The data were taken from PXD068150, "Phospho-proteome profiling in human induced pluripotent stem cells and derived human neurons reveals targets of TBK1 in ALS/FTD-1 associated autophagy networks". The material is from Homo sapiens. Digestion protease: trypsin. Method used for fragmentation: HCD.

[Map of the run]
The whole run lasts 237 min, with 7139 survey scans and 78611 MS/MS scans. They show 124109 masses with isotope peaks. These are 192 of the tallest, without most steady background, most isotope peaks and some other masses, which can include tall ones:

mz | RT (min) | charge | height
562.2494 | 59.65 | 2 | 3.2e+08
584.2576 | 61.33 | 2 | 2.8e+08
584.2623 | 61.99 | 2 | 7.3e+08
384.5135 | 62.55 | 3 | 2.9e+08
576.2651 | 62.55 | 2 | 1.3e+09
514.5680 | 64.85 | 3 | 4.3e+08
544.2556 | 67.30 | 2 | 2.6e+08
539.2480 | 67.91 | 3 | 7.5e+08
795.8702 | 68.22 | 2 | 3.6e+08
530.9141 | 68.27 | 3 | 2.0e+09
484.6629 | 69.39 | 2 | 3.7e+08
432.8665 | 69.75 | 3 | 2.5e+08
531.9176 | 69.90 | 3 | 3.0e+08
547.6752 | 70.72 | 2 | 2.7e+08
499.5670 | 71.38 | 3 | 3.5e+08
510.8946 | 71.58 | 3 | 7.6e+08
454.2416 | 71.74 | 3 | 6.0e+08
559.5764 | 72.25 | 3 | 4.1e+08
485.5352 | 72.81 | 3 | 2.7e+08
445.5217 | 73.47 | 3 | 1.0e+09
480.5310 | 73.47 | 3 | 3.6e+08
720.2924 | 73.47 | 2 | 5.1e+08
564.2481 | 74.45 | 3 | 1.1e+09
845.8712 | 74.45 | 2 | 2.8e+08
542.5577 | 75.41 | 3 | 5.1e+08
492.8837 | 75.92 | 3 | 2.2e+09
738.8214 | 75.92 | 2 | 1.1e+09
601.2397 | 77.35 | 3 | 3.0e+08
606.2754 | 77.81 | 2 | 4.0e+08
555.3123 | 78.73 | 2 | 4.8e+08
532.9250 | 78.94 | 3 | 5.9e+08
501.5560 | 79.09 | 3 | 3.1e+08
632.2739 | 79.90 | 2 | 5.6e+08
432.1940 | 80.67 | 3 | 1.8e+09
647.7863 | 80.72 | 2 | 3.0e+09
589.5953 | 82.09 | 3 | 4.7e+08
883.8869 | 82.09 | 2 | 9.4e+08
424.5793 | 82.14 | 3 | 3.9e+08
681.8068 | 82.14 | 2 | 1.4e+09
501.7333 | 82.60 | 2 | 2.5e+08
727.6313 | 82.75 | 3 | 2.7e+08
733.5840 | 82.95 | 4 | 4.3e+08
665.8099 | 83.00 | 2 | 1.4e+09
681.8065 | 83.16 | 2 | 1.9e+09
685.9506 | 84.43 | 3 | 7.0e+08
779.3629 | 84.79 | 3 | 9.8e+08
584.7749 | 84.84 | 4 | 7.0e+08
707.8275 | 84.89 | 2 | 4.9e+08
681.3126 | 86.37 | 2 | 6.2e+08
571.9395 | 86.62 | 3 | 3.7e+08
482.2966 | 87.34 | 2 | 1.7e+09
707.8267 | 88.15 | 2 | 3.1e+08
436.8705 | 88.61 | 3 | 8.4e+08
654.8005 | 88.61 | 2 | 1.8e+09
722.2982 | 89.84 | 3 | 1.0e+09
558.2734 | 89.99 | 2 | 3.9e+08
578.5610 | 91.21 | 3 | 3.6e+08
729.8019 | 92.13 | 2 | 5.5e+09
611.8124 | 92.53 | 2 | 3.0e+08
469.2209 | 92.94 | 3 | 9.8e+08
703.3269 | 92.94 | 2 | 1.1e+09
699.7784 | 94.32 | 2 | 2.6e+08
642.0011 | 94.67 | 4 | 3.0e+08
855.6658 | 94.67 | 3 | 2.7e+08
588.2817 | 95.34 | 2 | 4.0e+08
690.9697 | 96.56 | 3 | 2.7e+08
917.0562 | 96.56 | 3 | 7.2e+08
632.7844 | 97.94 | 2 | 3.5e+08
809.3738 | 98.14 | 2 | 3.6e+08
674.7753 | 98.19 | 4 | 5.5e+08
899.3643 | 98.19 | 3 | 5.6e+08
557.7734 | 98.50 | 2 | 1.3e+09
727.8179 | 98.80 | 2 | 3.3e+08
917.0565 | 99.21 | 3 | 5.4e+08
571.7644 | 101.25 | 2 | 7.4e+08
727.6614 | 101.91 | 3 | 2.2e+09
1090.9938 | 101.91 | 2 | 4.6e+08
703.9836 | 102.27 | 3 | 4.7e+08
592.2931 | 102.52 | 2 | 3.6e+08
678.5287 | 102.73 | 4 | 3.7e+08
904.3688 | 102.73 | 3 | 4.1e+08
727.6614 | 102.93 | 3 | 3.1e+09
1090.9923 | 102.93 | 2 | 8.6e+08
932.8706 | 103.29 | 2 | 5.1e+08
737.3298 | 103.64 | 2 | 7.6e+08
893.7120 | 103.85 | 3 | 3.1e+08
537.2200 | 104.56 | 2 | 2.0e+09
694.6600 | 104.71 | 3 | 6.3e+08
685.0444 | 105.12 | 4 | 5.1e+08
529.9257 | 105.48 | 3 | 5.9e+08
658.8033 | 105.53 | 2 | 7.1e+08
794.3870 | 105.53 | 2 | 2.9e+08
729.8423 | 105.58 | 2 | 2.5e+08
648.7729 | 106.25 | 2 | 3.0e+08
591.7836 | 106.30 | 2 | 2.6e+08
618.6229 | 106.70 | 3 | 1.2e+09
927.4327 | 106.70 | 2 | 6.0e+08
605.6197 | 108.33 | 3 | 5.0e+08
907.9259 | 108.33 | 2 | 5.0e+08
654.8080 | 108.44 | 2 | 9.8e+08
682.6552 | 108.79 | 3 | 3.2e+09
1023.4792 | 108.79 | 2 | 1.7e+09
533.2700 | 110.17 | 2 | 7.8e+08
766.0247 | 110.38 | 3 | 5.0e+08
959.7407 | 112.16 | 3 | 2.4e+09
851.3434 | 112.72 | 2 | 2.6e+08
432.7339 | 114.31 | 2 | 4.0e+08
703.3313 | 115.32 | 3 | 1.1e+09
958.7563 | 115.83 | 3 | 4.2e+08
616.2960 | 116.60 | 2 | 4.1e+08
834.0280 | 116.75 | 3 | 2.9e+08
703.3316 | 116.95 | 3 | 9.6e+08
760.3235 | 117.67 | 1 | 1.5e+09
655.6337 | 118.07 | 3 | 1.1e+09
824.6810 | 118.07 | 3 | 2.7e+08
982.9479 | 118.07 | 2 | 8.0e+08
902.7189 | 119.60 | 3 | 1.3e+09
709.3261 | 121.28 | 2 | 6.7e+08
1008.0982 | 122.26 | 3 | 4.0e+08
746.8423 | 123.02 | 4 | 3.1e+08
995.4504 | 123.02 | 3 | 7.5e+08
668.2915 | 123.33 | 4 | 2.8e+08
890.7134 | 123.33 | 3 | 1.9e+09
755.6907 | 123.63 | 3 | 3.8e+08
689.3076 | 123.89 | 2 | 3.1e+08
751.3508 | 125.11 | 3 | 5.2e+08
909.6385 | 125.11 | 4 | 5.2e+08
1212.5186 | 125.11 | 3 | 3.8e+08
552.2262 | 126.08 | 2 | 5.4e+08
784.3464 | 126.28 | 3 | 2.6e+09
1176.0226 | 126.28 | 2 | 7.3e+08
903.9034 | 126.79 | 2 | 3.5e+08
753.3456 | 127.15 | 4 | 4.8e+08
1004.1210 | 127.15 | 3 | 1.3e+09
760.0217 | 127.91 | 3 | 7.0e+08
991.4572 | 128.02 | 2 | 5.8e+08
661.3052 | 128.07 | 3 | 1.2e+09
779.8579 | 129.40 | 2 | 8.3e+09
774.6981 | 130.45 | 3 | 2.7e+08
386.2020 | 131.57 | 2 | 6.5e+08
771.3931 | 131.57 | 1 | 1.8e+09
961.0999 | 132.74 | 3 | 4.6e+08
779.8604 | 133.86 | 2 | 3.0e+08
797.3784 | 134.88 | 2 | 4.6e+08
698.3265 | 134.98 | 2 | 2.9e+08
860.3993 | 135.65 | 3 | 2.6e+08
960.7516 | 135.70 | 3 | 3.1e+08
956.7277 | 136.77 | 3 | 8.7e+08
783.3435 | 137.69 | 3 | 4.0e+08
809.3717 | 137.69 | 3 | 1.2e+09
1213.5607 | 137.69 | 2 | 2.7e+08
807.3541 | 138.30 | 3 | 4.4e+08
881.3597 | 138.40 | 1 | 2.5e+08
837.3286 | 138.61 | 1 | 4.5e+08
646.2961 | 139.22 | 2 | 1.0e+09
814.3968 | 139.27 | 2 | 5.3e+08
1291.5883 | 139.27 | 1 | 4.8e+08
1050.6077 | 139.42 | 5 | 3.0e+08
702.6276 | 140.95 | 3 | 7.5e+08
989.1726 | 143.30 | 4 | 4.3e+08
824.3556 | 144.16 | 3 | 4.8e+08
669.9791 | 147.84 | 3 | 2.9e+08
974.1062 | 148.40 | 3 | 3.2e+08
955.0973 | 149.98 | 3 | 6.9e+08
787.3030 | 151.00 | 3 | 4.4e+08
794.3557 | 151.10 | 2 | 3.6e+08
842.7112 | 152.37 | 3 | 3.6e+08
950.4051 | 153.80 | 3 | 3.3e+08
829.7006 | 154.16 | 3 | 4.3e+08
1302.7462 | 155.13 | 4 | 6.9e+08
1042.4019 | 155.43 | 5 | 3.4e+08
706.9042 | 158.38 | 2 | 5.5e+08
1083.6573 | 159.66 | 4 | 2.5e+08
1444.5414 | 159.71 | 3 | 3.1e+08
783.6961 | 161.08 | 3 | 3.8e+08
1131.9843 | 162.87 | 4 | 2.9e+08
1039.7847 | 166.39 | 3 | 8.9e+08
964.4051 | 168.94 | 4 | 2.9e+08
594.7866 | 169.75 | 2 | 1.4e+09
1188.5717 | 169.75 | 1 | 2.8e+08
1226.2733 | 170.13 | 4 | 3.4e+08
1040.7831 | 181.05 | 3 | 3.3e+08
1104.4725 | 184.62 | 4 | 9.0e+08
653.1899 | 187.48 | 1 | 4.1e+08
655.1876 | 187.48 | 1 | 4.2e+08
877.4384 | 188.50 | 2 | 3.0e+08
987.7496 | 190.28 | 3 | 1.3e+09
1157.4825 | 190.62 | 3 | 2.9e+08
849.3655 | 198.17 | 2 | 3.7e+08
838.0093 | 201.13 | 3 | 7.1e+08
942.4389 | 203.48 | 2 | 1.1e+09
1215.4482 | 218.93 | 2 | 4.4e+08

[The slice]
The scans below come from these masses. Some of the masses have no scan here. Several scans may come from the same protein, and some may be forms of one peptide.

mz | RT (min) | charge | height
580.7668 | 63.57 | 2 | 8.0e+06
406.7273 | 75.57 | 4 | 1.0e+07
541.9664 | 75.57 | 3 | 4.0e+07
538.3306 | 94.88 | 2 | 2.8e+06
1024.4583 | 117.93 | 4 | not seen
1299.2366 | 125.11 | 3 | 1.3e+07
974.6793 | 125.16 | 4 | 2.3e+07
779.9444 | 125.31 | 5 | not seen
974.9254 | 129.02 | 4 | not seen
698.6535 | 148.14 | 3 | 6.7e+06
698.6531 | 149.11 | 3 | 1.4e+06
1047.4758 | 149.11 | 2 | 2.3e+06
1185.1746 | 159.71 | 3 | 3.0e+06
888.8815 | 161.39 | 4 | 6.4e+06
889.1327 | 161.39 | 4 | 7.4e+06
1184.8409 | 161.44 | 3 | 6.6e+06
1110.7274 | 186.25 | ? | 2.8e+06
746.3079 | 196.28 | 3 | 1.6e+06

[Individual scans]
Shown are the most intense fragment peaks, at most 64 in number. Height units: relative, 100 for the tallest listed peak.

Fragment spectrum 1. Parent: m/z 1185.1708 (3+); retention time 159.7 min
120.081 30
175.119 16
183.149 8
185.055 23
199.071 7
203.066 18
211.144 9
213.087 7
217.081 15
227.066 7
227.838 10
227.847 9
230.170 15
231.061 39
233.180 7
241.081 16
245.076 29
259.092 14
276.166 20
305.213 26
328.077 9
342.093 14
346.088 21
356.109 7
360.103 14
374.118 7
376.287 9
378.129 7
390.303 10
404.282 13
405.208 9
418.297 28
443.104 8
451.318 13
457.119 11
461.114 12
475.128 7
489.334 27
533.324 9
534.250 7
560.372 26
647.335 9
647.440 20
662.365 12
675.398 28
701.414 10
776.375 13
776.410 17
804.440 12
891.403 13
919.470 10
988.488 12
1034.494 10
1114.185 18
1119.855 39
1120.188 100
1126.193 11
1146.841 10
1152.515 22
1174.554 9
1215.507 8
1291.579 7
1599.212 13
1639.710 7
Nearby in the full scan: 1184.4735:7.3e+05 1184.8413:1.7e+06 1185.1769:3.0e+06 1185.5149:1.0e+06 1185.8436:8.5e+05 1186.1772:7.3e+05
Fragment annotation: 175.12 -> y1 +R; 276.17 -> y2 +T; 405.21 -> y3 +E; 534.25 -> y4 +E; 647.34 -> y5 +I; 776.38 -> y6 +E; 891.40 -> y7 +D; 404.28 -> b1 +[+304.2071]-V; 533.32 -> b2 +E; 662.37 -> b3 +E; 776.41 -> b4 +N; 988.49 -> b6 +PD; 1174.55 -> b8 +AD; 376.29 -> a1; 120.08 -> imm F; 305.21 -> whole tag
Suggested sequence: [+304.2071]-VEENPDADS[+79.9663]DFDAK[+304.2071]SS[+79.9663]ADDEIEETR selected as M+1 (speculative, 35%) / [+304.2071]-VEENPDADSDFDAK[+304.2071]S[+79.9663]S[+79.9663]ADDEIEETR selected as M+1 (speculative, 30%) / [+304.2071]-VEENPDADS[+79.9663]DFDAK[+304.2071]S[+79.9663]SADDEIEETR selected as M+1 (speculative, 30%)
Localization is not certain.
Protein: Nuclear speckle splicing regulatory protein 1 (NSRP1, Q9H0G5)

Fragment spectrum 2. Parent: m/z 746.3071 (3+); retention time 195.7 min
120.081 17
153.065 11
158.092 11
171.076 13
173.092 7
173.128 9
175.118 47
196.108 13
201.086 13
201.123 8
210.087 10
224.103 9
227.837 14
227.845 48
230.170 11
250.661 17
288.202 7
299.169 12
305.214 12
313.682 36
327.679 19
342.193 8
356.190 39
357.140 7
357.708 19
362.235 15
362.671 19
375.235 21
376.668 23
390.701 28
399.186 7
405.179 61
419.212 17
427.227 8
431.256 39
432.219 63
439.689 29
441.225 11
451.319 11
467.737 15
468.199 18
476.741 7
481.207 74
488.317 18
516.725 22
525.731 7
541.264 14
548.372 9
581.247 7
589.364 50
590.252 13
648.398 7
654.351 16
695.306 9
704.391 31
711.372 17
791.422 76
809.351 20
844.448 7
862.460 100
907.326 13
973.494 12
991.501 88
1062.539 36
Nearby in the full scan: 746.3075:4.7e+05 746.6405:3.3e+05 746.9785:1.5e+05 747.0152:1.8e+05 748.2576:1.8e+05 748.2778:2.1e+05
Fragment annotation: 175.12 -> y1 +R; 288.20 -> y2 +I; 375.24 -> y3 +S; 488.32 -> y4 +L; 589.36 -> y5 +T; 704.39 -> y6 +D; 791.42 -> y7 +S; 862.46 -> y8 +A; 991.50 -> y9 +E; 1062.54 -> y10 +A; 362.24 -> b1 +[+304.2071]-G; 907.33 -> b6; 158.09 -> y1-NH3; 844.45 -> y8-H2O; 973.49 -> y9-H2O; 431.26 -> b2-H3PO4; 695.31 -> b4-H3PO4; 809.35 -> b6-H3PO4; 173.09 -> internal TA; 173.13 -> internal LS-CO; 201.09 -> internal AE; 201.12 -> internal LS; 305.21 -> whole tag
Suggested sequence: [+304.2071]-GS[+79.9663]PS[+79.9663]GGS[+79.9663]TAEASDTLSIR (tentative, 60%) / [+304.2071]-GS[+79.9663]PS[+79.9663]GGST[+79.9663]AEASDTLSIR (tentative, 40%)
Localization is not certain.
Protein: NHS-like protein 3 (NHSL3, Q9P206)

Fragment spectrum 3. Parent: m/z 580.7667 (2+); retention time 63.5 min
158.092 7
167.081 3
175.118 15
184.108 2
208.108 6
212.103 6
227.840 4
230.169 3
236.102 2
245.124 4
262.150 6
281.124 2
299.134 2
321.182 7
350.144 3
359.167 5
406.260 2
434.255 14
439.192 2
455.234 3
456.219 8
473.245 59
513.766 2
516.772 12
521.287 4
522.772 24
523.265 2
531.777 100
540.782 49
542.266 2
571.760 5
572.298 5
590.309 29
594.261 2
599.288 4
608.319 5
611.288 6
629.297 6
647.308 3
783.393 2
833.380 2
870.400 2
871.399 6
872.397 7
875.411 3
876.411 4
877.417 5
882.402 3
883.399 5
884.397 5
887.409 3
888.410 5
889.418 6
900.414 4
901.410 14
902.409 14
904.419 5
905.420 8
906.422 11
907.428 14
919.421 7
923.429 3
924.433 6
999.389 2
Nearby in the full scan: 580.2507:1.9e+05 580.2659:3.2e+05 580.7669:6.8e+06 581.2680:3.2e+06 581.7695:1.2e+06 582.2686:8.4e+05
Fragment annotation: 175.12 -> y1 +R; 262.15 -> y2 +S; 473.25 -> y4 +PN; 434.26 -> b1 +[+304.2071]-E; 521.29 -> b2 +S; 158.09 -> y1-NH3; 245.12 -> y2-NH3; 359.17 -> y3-NH3; 455.23 -> y4-H2O; 456.22 -> y4-NH3; 542.27 -> y5-H3PO4; 629.30 -> y6-H3PO4; 590.31 -> b3-H3PO4; 406.26 -> a1; 531.78 -> precursor-H3PO4(2+); 571.76 -> precursor-H2O(2+); 184.11 -> internal PN-CO; 212.10 -> internal PN; 281.12 -> internal PNS-H2O; 299.13 -> internal PNS
Suggested sequence: [+304.2071]-ESS[+79.9663]PNSR (firm, 99%)
Protein: Nuclear speckle splicing regulatory protein 1 (NSRP1, Q9H0G5)

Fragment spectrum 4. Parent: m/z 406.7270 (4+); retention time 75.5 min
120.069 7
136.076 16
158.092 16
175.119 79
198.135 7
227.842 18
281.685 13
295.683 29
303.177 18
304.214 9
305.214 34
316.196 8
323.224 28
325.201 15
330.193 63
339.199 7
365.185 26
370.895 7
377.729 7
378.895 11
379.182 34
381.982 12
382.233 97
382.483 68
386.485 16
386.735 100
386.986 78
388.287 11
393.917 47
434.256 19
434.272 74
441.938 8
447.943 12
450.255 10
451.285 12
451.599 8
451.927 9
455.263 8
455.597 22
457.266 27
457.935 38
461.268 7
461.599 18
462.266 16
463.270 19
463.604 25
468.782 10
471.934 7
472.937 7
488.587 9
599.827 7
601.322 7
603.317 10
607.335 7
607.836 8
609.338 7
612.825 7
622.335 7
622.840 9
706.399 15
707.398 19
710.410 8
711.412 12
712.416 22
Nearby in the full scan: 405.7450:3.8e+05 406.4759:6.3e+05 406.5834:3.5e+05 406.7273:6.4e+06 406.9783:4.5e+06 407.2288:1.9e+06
Fragment annotation: 175.12 -> y1 +R; 304.21 -> y2(2+) +K[+304.2071]; 434.27 -> y4(2+) +PY; 434.26 -> b1 +[+304.2071]-E; 295.68 -> b2(2+) +R; 379.18 -> b3(2+) +S[+79.9663]; 158.09 -> y1-NH3; 468.78 -> y5-H3PO4(2+); 330.19 -> b3-H3PO4(2+); 382.23 -> precursor-H3PO4(4+); 136.08 -> imm Y; 305.21 -> whole tag; 382.48 -> precursor-H3PO4(4+)+i
Suggested sequence: [+304.2071]-ERS[+79.9663]PYK[+304.2071]R (good, 95%)
Protein: Periphilin-1 (PPHLN1, Q8NEY8)

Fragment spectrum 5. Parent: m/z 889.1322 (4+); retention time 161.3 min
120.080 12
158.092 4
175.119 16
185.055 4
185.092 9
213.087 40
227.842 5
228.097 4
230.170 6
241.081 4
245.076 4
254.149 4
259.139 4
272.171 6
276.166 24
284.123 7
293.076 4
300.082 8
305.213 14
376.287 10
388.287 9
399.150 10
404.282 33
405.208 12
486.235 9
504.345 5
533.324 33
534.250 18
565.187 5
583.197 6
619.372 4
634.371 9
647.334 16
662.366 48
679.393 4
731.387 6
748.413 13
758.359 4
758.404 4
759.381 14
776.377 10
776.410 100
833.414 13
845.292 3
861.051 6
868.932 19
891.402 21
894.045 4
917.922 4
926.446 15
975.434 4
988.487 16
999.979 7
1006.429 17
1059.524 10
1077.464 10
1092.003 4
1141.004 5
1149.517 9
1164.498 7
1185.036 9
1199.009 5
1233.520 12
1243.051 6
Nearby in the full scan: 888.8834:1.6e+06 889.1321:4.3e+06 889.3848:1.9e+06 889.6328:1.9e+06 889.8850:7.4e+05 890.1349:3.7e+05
Fragment annotation: 175.12 -> y1 +R; 276.17 -> y2 +T; 405.21 -> y3 +E; 534.25 -> y4 +E; 647.33 -> y5 +I; 776.38 -> y6 +E; 891.40 -> y7 +D; 1006.43 -> y8 +D; 1077.46 -> y9 +A; 1164.50 -> y10 +S; 917.92 -> y13(2+) +AK[+304.2071]S[+79.9663]; 975.43 -> y14(2+) +D; 404.28 -> b1 +[+304.2071]-V; 533.32 -> b2 +E; 662.37 -> b3 +E; 776.41 -> b4 +N; 988.49 -> b6 +PD; 1059.52 -> b7 +A; 158.09 -> y1-NH3; 259.14 -> y2-NH3; 758.36 -> y6-H2O; 1233.52 -> y11-H3PO4; 833.41 -> y12-H3PO4(2+); 868.93 -> y13-H3PO4(2+); 926.45 -> y14-H3PO4(2+); 999.98 -> y15-H3PO4(2+); 758.40 -> b4-H2O; 759.38 -> b4-NH3; 376.29 -> a1; 634.37 -> a3; 748.41 -> a4; 185.09 -> internal PD-CO; 213.09 -> internal PD; 245.08 -> internal DE; 284.12 -> internal PDA; 399.15 -> internal PDAD; 504.35 -> internal AK[+304.2071]; 619.37 -> internal DAK[+304.2071]; 120.08 -> imm F; 305.21 -> whole tag
Suggested sequence: [+304.2071]-VEENPDADS[+79.9663]DFDAK[+304.2071]S[+79.9663]SADDEIEETR selected as M+1 (good, 95%) / [+304.2071]-VEENPDADS[+79.9663]DFDAK[+304.2071]SS[+79.9663]ADDEIEETR selected as M+1 (speculative, 5%)
Localization is not certain.
Protein: Nuclear speckle splicing regulatory protein 1 (NSRP1, Q9H0G5)

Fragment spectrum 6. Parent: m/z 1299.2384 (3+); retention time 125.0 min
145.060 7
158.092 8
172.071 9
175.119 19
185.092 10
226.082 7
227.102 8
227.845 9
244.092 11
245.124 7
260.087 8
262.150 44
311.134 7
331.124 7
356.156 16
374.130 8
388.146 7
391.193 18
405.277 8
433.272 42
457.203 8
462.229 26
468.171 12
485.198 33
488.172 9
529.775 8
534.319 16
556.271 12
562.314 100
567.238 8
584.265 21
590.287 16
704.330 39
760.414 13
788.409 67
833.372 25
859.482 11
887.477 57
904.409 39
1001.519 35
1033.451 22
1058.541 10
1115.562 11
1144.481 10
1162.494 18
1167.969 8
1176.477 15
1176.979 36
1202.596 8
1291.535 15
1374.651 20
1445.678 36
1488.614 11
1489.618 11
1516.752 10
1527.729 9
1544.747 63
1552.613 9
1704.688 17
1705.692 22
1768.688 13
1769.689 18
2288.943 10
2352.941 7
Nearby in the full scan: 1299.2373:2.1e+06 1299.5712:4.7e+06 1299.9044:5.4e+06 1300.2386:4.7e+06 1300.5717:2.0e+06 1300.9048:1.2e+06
Fragment annotation: 175.12 -> y1 +R; 262.15 -> y2 +S; 391.19 -> y3 +E; 462.23 -> y4 +A; 590.29 -> y5 +Q; 704.33 -> y6 +N; 833.37 -> y7 +E; 904.41 -> y8 +A; 1033.45 -> y9 +E; 1162.49 -> y10 +E; 1291.54 -> y11 +E; 1552.61 -> y13 +NM[+15.9949]; 1768.69 -> y15 +SE; 1176.48 -> y21(2+); 433.27 -> b1 +[+304.2071]-Q; 562.31 -> b2 +E; 788.41 -> b4 +PE; 887.48 -> b5 +V; 1001.52 -> b6 +N; 1058.54 -> b7 +G; 1115.56 -> b8 +G; 1202.60 -> b9 +S; 1374.65 -> b11 +GD; 1445.68 -> b12 +A; 1544.75 -> b13 +V; 158.09 -> y1-NH3; 245.12 -> y2-NH3; 1144.48 -> y10-H2O; 1488.61 -> y13-CH4SO; 1704.69 -> y15-CH4SO; 1167.97 -> y21-NH3(2+); 1527.73 -> b13-NH3; 405.28 -> a1; 534.32 -> a2; 760.41 -> a4; 859.48 -> a5; 1516.75 -> a13; 145.06 -> internal GS; 172.07 -> internal NG; 185.09 -> internal PS; 226.08 -> internal NE-H2O; 227.10 -> internal EP; 244.09 -> internal NE; 260.09 -> internal SGD; 331.12 -> internal SEN; 356.16 -> internal PSGN; 388.15 -> internal SGNE; 485.20 -> internal PSGNE; 584.27 -> internal PSGNEV; 1176.98 -> y21(2+)+i; 1489.62 -> y13-CH4SO+i; 1705.69 -> y15-CH4SO+i; 1769.69 -> y15+i
Suggested sequence: [+304.2071]-QEPEVNGGSGDAVPSGNEVSENM[+15.9949]EEEAENQAESR (firm, 99%)
Protein: Nuclear autoantigenic sperm protein (NASP, P49321)

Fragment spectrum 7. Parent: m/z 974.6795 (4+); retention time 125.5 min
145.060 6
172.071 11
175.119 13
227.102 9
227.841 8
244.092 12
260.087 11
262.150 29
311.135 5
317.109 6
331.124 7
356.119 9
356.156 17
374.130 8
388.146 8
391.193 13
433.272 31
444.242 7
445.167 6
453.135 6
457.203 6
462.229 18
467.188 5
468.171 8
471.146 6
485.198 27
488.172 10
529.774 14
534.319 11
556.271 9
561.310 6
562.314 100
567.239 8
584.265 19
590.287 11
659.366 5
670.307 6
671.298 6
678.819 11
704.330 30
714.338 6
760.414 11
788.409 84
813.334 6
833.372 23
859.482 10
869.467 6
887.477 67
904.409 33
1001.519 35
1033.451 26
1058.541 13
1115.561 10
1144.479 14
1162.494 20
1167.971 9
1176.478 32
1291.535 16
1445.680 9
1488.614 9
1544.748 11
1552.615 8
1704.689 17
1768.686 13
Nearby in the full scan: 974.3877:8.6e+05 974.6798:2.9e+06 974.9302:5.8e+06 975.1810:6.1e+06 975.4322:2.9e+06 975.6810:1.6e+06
The same neutral mass as scan 6, in a different charge state and at about the same time. Shared peaks include that scan's y7, y8, y9, y10, y11, y13, y15 and y21(2+).
Fragment annotation: 175.12 -> y1 +R; 262.15 -> y2 +S; 391.19 -> y3 +E; 462.23 -> y4 +A; 590.29 -> y5 +Q; 704.33 -> y6 +N; 833.37 -> y7 +E; 904.41 -> y8 +A; 1033.45 -> y9 +E; 1162.49 -> y10 +E; 1291.54 -> y11 +E; 1552.62 -> y13 +NM[+15.9949]; 1768.69 -> y15 +SE; 1176.48 -> y21(2+); 433.27 -> b1 +[+304.2071]-Q; 562.31 -> b2 +E; 659.37 -> b3 +P; 788.41 -> b4 +E; 887.48 -> b5 +V; 1001.52 -> b6 +N; 1058.54 -> b7 +G; 1115.56 -> b8 +G; 1445.68 -> b12; 1544.75 -> b13 +V; 1144.48 -> y10-H2O; 1488.61 -> y13-CH4SO; 1704.69 -> y15-CH4SO; 1167.97 -> y21-NH3(2+); 869.47 -> b5-H2O; 534.32 -> a2; 760.41 -> a4; 859.48 -> a5; 145.06 -> internal GS; 172.07 -> internal NG; 227.10 -> internal EP; 244.09 -> internal NE; 260.09 -> internal SGD; 317.11 -> internal GSGD; 331.12 -> internal SEN; 356.16 -> internal PSGN; 388.15 -> internal SGNE; 485.20 -> internal PSGNE; 584.27 -> internal PSGNEV
Suggested sequence: [+304.2071]-QEPEVNGGSGDAVPSGNEVSENM[+15.9949]EEEAENQAESR (firm, 99%)
Protein: Nuclear autoantigenic sperm protein (NASP, P49321)

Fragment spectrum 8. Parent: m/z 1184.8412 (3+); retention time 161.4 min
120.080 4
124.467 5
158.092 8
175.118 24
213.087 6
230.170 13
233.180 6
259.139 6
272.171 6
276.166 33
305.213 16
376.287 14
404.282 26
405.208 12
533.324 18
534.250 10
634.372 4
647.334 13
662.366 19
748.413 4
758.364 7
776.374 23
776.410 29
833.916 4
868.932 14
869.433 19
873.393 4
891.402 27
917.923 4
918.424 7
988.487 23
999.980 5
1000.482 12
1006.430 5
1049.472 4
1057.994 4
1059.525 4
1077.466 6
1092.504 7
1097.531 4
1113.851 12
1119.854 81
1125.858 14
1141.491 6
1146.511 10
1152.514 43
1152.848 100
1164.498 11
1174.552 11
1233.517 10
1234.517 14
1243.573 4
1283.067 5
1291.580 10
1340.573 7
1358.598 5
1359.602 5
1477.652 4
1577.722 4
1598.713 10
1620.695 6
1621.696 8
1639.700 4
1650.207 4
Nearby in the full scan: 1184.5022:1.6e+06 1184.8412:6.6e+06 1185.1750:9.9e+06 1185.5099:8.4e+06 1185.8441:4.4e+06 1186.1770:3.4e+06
Fragment annotation: 175.12 -> y1 +R; 276.17 -> y2 +T; 405.21 -> y3 +E; 534.25 -> y4 +E; 647.33 -> y5 +I; 776.37 -> y6 +E; 891.40 -> y7 +D; 1006.43 -> y8 +D; 1077.47 -> y9 +A; 1164.50 -> y10 +S; 917.92 -> y13(2+) +AK[+304.2071]S[+79.9663]; 404.28 -> b1 +[+304.2071]-V; 533.32 -> b2 +E; 662.37 -> b3 +E; 776.41 -> b4 +N; 988.49 -> b6 +PD; 1059.53 -> b7 +A; 1174.55 -> b8 +D; 158.09 -> y1-NH3; 259.14 -> y2-NH3; 758.36 -> y6-H2O; 873.39 -> y7-H2O; 1233.52 -> y11-H3PO4; 868.93 -> y13-H3PO4(2+); 999.98 -> y15-H3PO4(2+); 1243.57 -> b9-H3PO4; 1358.60 -> b10-H3PO4; 1620.70 -> b12-H3PO4; 376.29 -> a1; 634.37 -> a3; 748.41 -> a4; 213.09 -> internal PD; 120.08 -> imm F; 305.21 -> whole tag; 869.43 -> y13-H3PO4(2+)+i; 918.42 -> y13(2+)+i; 1234.52 -> y11-H3PO4+i; 1359.60 -> b10-H3PO4+i; 1621.70 -> b12-H3PO4+i
Suggested sequence: [+304.2071]-VEENPDADS[+79.9663]DFDAK[+304.2071]S[+79.9663]SADDEIEETR (good, 90%) / [+304.2071]-VEENPDADS[+79.9663]DFDAK[+304.2071]SS[+79.9663]ADDEIEETR (speculative, 5%)
Localization is not certain.
Protein: Nuclear speckle splicing regulatory protein 1 (NSRP1, Q9H0G5)

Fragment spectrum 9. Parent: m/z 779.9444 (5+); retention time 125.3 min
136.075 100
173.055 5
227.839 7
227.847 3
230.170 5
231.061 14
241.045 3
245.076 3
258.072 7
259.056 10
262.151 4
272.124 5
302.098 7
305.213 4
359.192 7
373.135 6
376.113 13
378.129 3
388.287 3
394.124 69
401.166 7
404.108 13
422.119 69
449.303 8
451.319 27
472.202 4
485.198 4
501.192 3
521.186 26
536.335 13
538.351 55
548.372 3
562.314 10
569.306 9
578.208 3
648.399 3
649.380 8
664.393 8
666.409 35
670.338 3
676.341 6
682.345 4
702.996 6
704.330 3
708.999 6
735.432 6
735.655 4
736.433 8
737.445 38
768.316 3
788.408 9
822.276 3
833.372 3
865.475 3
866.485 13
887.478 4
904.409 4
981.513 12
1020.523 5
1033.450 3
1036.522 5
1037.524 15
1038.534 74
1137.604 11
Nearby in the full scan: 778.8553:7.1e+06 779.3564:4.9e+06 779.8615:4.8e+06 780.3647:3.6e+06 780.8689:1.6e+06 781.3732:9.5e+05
The same neutral mass as scan 7, at another charge and at about the same time. The peaks in common include scan 7's b2, b4, b5, y2, y6, y7, y8 and y9.
Fragment annotation: 262.15 -> y2 +SR; 704.33 -> y6; 833.37 -> y7 +E; 904.41 -> y8 +A; 1033.45 -> y9 +E; 562.31 -> b2 +[+304.2071]-QE; 788.41 -> b4 +PE; 887.48 -> b5 +V; 305.21 -> whole tag
Suggested sequence: [+304.2071]-QEPEVNGGSGDAVPSGNEVSENM[+15.9949]EEEAENQAESR (tentative, 60%) / anything else (tentative, 40%)
Protein: Nuclear autoantigenic sperm protein (NASP, P49321), if the peptide is right

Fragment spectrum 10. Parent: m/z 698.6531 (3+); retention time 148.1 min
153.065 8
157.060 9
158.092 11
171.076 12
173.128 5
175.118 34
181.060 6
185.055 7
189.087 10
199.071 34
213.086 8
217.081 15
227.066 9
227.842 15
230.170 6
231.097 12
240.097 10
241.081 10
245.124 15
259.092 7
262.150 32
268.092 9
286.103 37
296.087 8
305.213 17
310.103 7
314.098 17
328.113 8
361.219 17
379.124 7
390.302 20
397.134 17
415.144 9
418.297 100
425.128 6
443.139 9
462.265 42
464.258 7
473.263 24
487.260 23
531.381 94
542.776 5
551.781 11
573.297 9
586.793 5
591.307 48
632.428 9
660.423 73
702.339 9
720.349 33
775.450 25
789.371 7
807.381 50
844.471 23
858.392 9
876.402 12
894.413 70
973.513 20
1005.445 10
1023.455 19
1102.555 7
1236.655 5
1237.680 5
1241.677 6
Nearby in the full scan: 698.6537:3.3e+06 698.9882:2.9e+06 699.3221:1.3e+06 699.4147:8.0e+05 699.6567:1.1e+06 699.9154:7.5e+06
Fragment annotation: 175.12 -> y1 +R; 262.15 -> y2 +S; 361.22 -> y3 +V; 462.27 -> y4 +T; 591.31 -> y5 +E; 720.35 -> y6 +E; 807.38 -> y7 +S; 894.41 -> y8 +S; 1023.46 -> y9 +E; 418.30 -> b1 +[+304.2071]-L; 531.38 -> b2 +L; 660.42 -> b3 +E; 775.45 -> b4 +D; 158.09 -> y1-NH3; 245.12 -> y2-NH3; 573.30 -> y5-H2O; 702.34 -> y6-H2O; 789.37 -> y7-H2O; 876.40 -> y8-H2O; 1005.45 -> y9-H2O; 844.47 -> b5-H3PO4; 973.51 -> b6-H3PO4; 1102.56 -> b7-H3PO4; 390.30 -> a1; 632.43 -> a3; 189.09 -> internal ES-CO; 199.07 -> internal ES-H2O; 213.09 -> internal ET-H2O; 217.08 -> internal ES; 231.10 -> internal ET; 241.08 -> internal EE-H2O; 259.09 -> internal EE; 305.21 -> whole tag
Suggested sequence: [+304.2071]-LLEDS[+79.9663]EESSEETVSR (firm, 99%)
Protein: Pre-mRNA-splicing factor ATP-dependent RNA helicase DHX16 (DHX16, O60231)

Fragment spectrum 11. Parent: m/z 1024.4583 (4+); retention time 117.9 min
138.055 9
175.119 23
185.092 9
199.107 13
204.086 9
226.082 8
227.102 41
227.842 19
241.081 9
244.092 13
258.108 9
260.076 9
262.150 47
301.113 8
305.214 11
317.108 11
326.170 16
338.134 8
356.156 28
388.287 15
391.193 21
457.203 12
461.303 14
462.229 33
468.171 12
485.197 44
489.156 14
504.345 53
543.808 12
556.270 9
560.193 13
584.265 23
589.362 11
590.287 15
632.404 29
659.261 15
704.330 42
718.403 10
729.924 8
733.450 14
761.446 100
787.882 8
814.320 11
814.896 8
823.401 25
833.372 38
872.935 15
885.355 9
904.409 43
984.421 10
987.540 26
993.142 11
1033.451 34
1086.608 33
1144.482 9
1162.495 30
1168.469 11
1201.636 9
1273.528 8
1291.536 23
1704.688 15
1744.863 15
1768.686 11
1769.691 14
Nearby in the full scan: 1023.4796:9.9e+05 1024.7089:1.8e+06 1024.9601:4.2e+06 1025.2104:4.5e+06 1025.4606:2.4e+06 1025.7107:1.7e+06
Against scan 6, this peptide measures about 199.11 Da heavier. Recurring here: that scan's y5, y6, y7, y8, y9, y10, y11 and y15. Moved by the same mass: that scan's b4 to 987.54 (b6 here), b5 to 1086.61 (b7 here).
Fragment annotation: 175.12 -> y1 +R; 262.15 -> y2 +S; 391.19 -> y3 +E; 462.23 -> y4 +A; 590.29 -> y5 +Q; 704.33 -> y6 +N; 833.37 -> y7 +E; 904.41 -> y8 +A; 1033.45 -> y9 +E; 1162.50 -> y10 +E; 1291.54 -> y11 +E; 1768.69 -> y15; 504.35 -> b2 +AK[+304.2071]; 632.40 -> b3 +Q; 761.45 -> b4 +E; 987.54 -> b6 +PE; 1086.61 -> b7 +V; 543.81 -> b7(2+); 1144.48 -> y10-H2O; 1273.53 -> y11-H2O; 1704.69 -> y15-CH4SO; 733.45 -> a4; 185.09 -> internal PS; 199.11 -> internal EP-CO; 226.08 -> internal NE-H2O; 227.10 -> internal EP; 244.09 -> internal NE; 258.11 -> internal QE; 301.11 -> internal GNE; 317.11 -> internal GSGD; 326.17 -> internal PEV; 356.16 -> internal PSGN; 485.20 -> internal PSGNE; 584.27 -> internal PSGNEV; 305.21 -> whole tag; 1769.69 -> y15+i
Suggested sequence: AK[+304.2071]QEPEVNGGSGDAVPSGNEVSENM[+15.9949]EEEAENQAESR (good, 90%)
Protein: Nuclear autoantigenic sperm protein (NASP, P49321)

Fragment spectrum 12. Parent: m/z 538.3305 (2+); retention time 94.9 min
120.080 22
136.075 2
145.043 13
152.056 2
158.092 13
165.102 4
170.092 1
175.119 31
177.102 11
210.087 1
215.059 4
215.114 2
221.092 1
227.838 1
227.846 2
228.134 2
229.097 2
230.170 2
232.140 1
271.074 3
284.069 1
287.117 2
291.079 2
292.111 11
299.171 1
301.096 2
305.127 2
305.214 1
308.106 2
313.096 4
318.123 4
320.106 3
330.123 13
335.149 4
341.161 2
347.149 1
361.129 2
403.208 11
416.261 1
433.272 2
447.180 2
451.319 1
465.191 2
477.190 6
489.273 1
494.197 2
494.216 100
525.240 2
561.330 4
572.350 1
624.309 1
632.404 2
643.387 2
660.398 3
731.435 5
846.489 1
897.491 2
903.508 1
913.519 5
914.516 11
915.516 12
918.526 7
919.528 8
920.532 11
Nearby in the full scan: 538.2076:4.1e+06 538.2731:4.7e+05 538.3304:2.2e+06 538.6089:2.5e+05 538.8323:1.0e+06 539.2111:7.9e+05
Fragment annotation: 175.12 -> y1 +R; 232.14 -> y2 +G; 416.26 -> y4 +AI; 572.35 -> y6 +GV; 643.39 -> y7 +A; 433.27 -> b1 +[+304.2071]-Q; 561.33 -> b3 +AG; 660.40 -> b4 +V; 731.44 -> b5 +A; 158.09 -> y1-NH3; 215.11 -> y2-NH3; 632.40 -> a4; 305.21 -> whole tag
Suggested sequence: [+304.2071]-QAGVAIGR (firm, 99%)
Protein: PHD finger-like domain-containing protein 5A (PHF5A, Q7RTV0)

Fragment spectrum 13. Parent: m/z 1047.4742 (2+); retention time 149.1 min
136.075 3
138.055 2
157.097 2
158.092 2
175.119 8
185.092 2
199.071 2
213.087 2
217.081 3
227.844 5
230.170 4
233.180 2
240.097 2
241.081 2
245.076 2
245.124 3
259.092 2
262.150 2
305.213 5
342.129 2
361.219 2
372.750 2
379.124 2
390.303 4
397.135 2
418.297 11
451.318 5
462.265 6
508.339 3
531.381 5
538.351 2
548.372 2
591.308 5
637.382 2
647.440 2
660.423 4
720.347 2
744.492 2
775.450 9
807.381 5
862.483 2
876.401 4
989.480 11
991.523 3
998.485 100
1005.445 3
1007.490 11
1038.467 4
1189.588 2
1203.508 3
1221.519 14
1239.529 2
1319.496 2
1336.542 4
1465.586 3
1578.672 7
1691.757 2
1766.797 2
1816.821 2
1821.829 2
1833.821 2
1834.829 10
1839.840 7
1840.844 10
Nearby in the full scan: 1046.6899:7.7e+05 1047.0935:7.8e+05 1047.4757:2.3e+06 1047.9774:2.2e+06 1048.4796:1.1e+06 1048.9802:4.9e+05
Same neutral mass as scan 10, in a different charge state. A modification may sit on another residue here, which would move the fragments between the two sites. Shared peaks include scan 10's b4, y1, y2, y3, y4, y5, y6 and y7.
Fragment annotation: 175.12 -> y1 +R; 262.15 -> y2 +S; 361.22 -> y3 +V; 462.27 -> y4 +T; 591.31 -> y5 +E; 720.35 -> y6 +E; 807.38 -> y7 +S; 1319.50 -> y11; 418.30 -> b1 +[+304.2071]-L; 531.38 -> b2 +L; 660.42 -> b3 +E; 775.45 -> b4 +D; 862.48 -> b5 +S; 991.52 -> b6 +E; 158.09 -> y1-NH3; 245.12 -> y2-NH3; 876.40 -> y8-H3PO4; 1005.45 -> y9-H3PO4; 1221.52 -> y11-H3PO4; 1336.54 -> y12-H3PO4; 1465.59 -> y13-H3PO4; 1578.67 -> y14-H3PO4; 1189.59 -> b8-H3PO4; 390.30 -> a1; 998.49 -> precursor-H3PO4(2+); 1038.47 -> precursor-H2O(2+); 199.07 -> internal SE-H2O; 217.08 -> internal SE; 241.08 -> internal EE-H2O; 245.08 -> internal ED; 259.09 -> internal EE; 305.21 -> whole tag
Suggested sequence: [+304.2071]-LLEDSEES[+79.9663]SEETVSR (firm, 98%)
Protein: Pre-mRNA-splicing factor ATP-dependent RNA helicase DHX16 (DHX16, O60231)

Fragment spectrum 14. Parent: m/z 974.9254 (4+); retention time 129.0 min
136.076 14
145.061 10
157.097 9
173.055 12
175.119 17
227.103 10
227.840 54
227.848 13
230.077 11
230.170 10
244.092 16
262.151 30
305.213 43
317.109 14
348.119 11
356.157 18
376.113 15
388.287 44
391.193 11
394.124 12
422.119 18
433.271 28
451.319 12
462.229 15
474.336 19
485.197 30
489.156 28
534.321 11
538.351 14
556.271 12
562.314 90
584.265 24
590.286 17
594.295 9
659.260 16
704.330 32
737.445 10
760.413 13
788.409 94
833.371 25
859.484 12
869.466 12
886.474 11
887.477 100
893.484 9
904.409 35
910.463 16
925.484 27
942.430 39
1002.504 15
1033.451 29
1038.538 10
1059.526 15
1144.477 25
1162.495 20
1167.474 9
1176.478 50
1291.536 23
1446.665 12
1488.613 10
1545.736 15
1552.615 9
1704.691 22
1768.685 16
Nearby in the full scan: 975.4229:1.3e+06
Compared with scan 6, the neutral mass is about 0.98 Da heavier. Recurring here: scan 6's y7, y8, y9, y10, y11, y13, y15 and y21(2+). Shifted by that mass: that scan's b6 to 1002.50, b7 to 1059.53, b12 to 1446.67, b13 to 1545.74.
Fragment annotation: 175.12 -> y1 +R; 262.15 -> y2 +S; 391.19 -> y3 +E; 462.23 -> y4 +A; 590.29 -> y5 +Q; 704.33 -> y6 +N; 833.37 -> y7 +E; 904.41 -> y8 +A; 1033.45 -> y9 +E; 1162.50 -> y10 +E; 1291.54 -> y11 +E; 1552.62 -> y13 +NM[+15.9949]; 1768.69 -> y15 +SE; 1176.48 -> y21(2+); 433.27 -> b1 +[+304.2071]-Q; 562.31 -> b2 +E; 788.41 -> b4 +PE; 887.48 -> b5 +V; 1002.50 -> b6 +N[+0.9840]; 1059.53 -> b7 +G; 1446.67 -> b12; 1545.74 -> b13 +V; 1144.48 -> y10-H2O; 1488.61 -> y13-CH4SO; 1704.69 -> y15-CH4SO; 1167.47 -> y21-H2O(2+); 869.47 -> b5-H2O; 534.32 -> a2; 760.41 -> a4; 859.48 -> a5; 145.06 -> internal GS; 173.06 -> internal N[+0.9840]G; 227.10 -> internal EP; 230.08 -> internal N[+0.9840]GG; 244.09 -> internal NE; 317.11 -> internal N[+0.9840]GGS; 356.16 -> internal PSGN; 485.20 -> internal PSGNE; 584.27 -> internal PSGNEV; 305.21 -> whole tag
Suggested sequence: [+304.2071]-QEPEVN[+0.9840]GGSGDAVPSGNEVSENM[+15.9949]EEEAENQAESR (firm, 98%)
Protein: Nuclear autoantigenic sperm protein (NASP, P49321)

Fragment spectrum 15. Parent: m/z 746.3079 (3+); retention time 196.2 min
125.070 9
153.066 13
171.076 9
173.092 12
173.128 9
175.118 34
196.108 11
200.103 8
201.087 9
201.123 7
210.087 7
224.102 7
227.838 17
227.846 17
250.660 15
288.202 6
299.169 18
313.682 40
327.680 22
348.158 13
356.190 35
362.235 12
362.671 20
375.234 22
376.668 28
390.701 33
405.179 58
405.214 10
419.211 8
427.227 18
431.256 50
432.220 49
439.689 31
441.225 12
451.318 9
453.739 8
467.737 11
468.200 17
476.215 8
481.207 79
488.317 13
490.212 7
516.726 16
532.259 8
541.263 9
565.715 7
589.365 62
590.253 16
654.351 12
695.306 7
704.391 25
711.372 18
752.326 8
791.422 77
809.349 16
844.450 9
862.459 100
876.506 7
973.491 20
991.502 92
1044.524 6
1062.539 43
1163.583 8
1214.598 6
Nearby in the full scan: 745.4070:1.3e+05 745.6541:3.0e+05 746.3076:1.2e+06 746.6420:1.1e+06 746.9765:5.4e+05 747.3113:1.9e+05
Fragment annotation: 175.12 -> y1 +R; 288.20 -> y2 +I; 375.23 -> y3 +S; 488.32 -> y4 +L; 589.37 -> y5 +T; 704.39 -> y6 +D; 791.42 -> y7 +S; 862.46 -> y8 +A; 991.50 -> y9 +E; 1062.54 -> y10 +A; 1163.58 -> y11 +T; 362.24 -> b1 +[+304.2071]-G; 844.45 -> y8-H2O; 973.49 -> y9-H2O; 1044.52 -> y10-H2O; 431.26 -> b2-H3PO4; 695.31 -> b4-H3PO4; 752.33 -> b5-H3PO4; 809.35 -> b6-H3PO4; 173.09 -> internal TA; 173.13 -> internal LS-CO; 201.09 -> internal AE; 201.12 -> internal LS
Suggested sequence: [+304.2071]-GS[+79.9663]PS[+79.9663]GGS[+79.9663]TAEASDTLSIR (good, 90%) / [+304.2071]-GS[+79.9663]PS[+79.9663]GGST[+79.9663]AEASDTLSIR (speculative, 5%)
Localization is not certain.
Protein: NHS-like protein 3 (NHSL3, Q9P206)

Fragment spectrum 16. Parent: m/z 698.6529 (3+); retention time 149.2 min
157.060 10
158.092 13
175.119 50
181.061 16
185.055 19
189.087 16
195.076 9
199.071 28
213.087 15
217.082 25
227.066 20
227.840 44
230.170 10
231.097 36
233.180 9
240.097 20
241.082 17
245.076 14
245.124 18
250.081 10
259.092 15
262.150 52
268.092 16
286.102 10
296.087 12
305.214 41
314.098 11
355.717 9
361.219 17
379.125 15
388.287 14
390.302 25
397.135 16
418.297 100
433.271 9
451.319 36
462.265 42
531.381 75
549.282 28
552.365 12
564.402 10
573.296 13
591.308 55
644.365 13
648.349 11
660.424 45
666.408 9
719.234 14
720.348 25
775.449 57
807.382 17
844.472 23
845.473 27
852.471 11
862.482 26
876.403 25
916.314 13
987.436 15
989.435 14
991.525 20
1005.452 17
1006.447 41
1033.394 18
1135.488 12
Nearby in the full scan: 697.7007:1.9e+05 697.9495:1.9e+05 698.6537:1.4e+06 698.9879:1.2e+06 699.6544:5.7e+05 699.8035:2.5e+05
Same precursor as scan 10. A modification may sit on another residue here, which would move the fragments between the two sites. The peaks in common include scan 10's b4, y1, y2, y3, y4, y5, y6 and y7.
Fragment annotation: 175.12 -> y1 +R; 262.15 -> y2 +S; 361.22 -> y3 +V; 462.27 -> y4 +T; 591.31 -> y5 +E; 720.35 -> y6 +E; 807.38 -> y7 +S; 418.30 -> b1 +[+304.2071]-L; 531.38 -> b2 +L; 660.42 -> b3 +E; 775.45 -> b4 +D; 862.48 -> b5 +S; 991.53 -> b6 +E; 158.09 -> y1-NH3; 245.12 -> y2-NH3; 573.30 -> y5-H2O; 876.40 -> y8-H3PO4; 1005.45 -> y9-H3PO4; 844.47 -> b5-H2O; 390.30 -> a1; 189.09 -> internal SE-CO; 199.07 -> internal SE-H2O; 213.09 -> internal ET-H2O; 217.08 -> internal SE; 227.07 -> internal ED-H2O; 231.10 -> internal ET; 241.08 -> internal EE-H2O; 245.08 -> internal ED; 259.09 -> internal EE; 305.21 -> whole tag
Suggested sequence: [+304.2071]-LLEDSEES[+79.9663]SEETVSR (good, 95%)
Protein: Pre-mRNA-splicing factor ATP-dependent RNA helicase DHX16 (DHX16, O60231)

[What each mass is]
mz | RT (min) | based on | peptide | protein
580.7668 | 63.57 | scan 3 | [+304.2071]-ESS[+79.9663]PNSR | NSRP1
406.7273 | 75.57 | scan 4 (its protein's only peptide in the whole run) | [+304.2071]-ERS[+79.9663]PYK[+304.2071]R | PPHLN1 (rests on one peptide)
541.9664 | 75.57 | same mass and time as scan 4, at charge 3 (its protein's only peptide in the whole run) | [+304.2071]-ERS[+79.9663]PYK[+304.2071]R | PPHLN1 (rests on one peptide)
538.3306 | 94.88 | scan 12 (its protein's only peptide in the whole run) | [+304.2071]-QAGVAIGR | PHF5A (rests on one peptide)
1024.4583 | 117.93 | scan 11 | AK[+304.2071]QEPEVNGGSGDAVPSGNEVSENM[+15.9949]EEEAENQAESR | NASP
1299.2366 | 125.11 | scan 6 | [+304.2071]-QEPEVNGGSGDAVPSGNEVSENM[+15.9949]EEEAENQAESR | NASP
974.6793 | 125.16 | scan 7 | [+304.2071]-QEPEVNGGSGDAVPSGNEVSENM[+15.9949]EEEAENQAESR | NASP
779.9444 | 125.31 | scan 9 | [+304.2071]-QEPEVNGGSGDAVPSGNEVSENM[+15.9949]EEEAENQAESR (uncertain) | NASP, if the peptide is right
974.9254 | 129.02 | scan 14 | [+304.2071]-QEPEVN[+0.9840]GGSGDAVPSGNEVSENM[+15.9949]EEEAENQAESR | NASP
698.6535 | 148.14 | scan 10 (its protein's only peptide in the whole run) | [+304.2071]-LLEDS[+79.9663]EESSEETVSR | DHX16 (rests on one peptide)
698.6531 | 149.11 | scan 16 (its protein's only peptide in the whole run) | [+304.2071]-LLEDSEES[+79.9663]SEETVSR | DHX16 (rests on one peptide)
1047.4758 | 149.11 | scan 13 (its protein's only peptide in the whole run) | [+304.2071]-LLEDSEES[+79.9663]SEETVSR | DHX16 (rests on one peptide)
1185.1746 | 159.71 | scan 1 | [+304.2071]-VEENPDADS[+79.9663]DFDAK[+304.2071]SS[+79.9663]ADDEIEETR selected as M+1 (site uncertain) | NSRP1
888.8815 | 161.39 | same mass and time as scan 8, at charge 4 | [+304.2071]-VEENPDADS[+79.9663]DFDAK[+304.2071]S[+79.9663]SADDEIEETR (site uncertain) | NSRP1
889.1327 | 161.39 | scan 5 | [+304.2071]-VEENPDADS[+79.9663]DFDAK[+304.2071]S[+79.9663]SADDEIEETR selected as M+1 (site uncertain) | NSRP1
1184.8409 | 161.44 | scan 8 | [+304.2071]-VEENPDADS[+79.9663]DFDAK[+304.2071]S[+79.9663]SADDEIEETR (site uncertain) | NSRP1
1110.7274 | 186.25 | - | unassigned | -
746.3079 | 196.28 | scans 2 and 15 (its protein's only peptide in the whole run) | [+304.2071]-GS[+79.9663]PS[+79.9663]GGS[+79.9663]TAEASDTLSIR (site uncertain) | NHSL3 (rests on one peptide)

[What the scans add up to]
- Scans 1, 3, 5 and 8: 2 peptides of Nuclear speckle splicing regulatory protein 1 (NSRP1, Q9H0G5). These scans cover residues 240-264 and 455-461 of its 558 residues.
- Scans 6, 7, 11 and 14: 2 peptides of Nuclear autoantigenic sperm protein (NASP, P49321). These scans cover residues 735-770 of its 788 residues. Scan 9 may belong here too.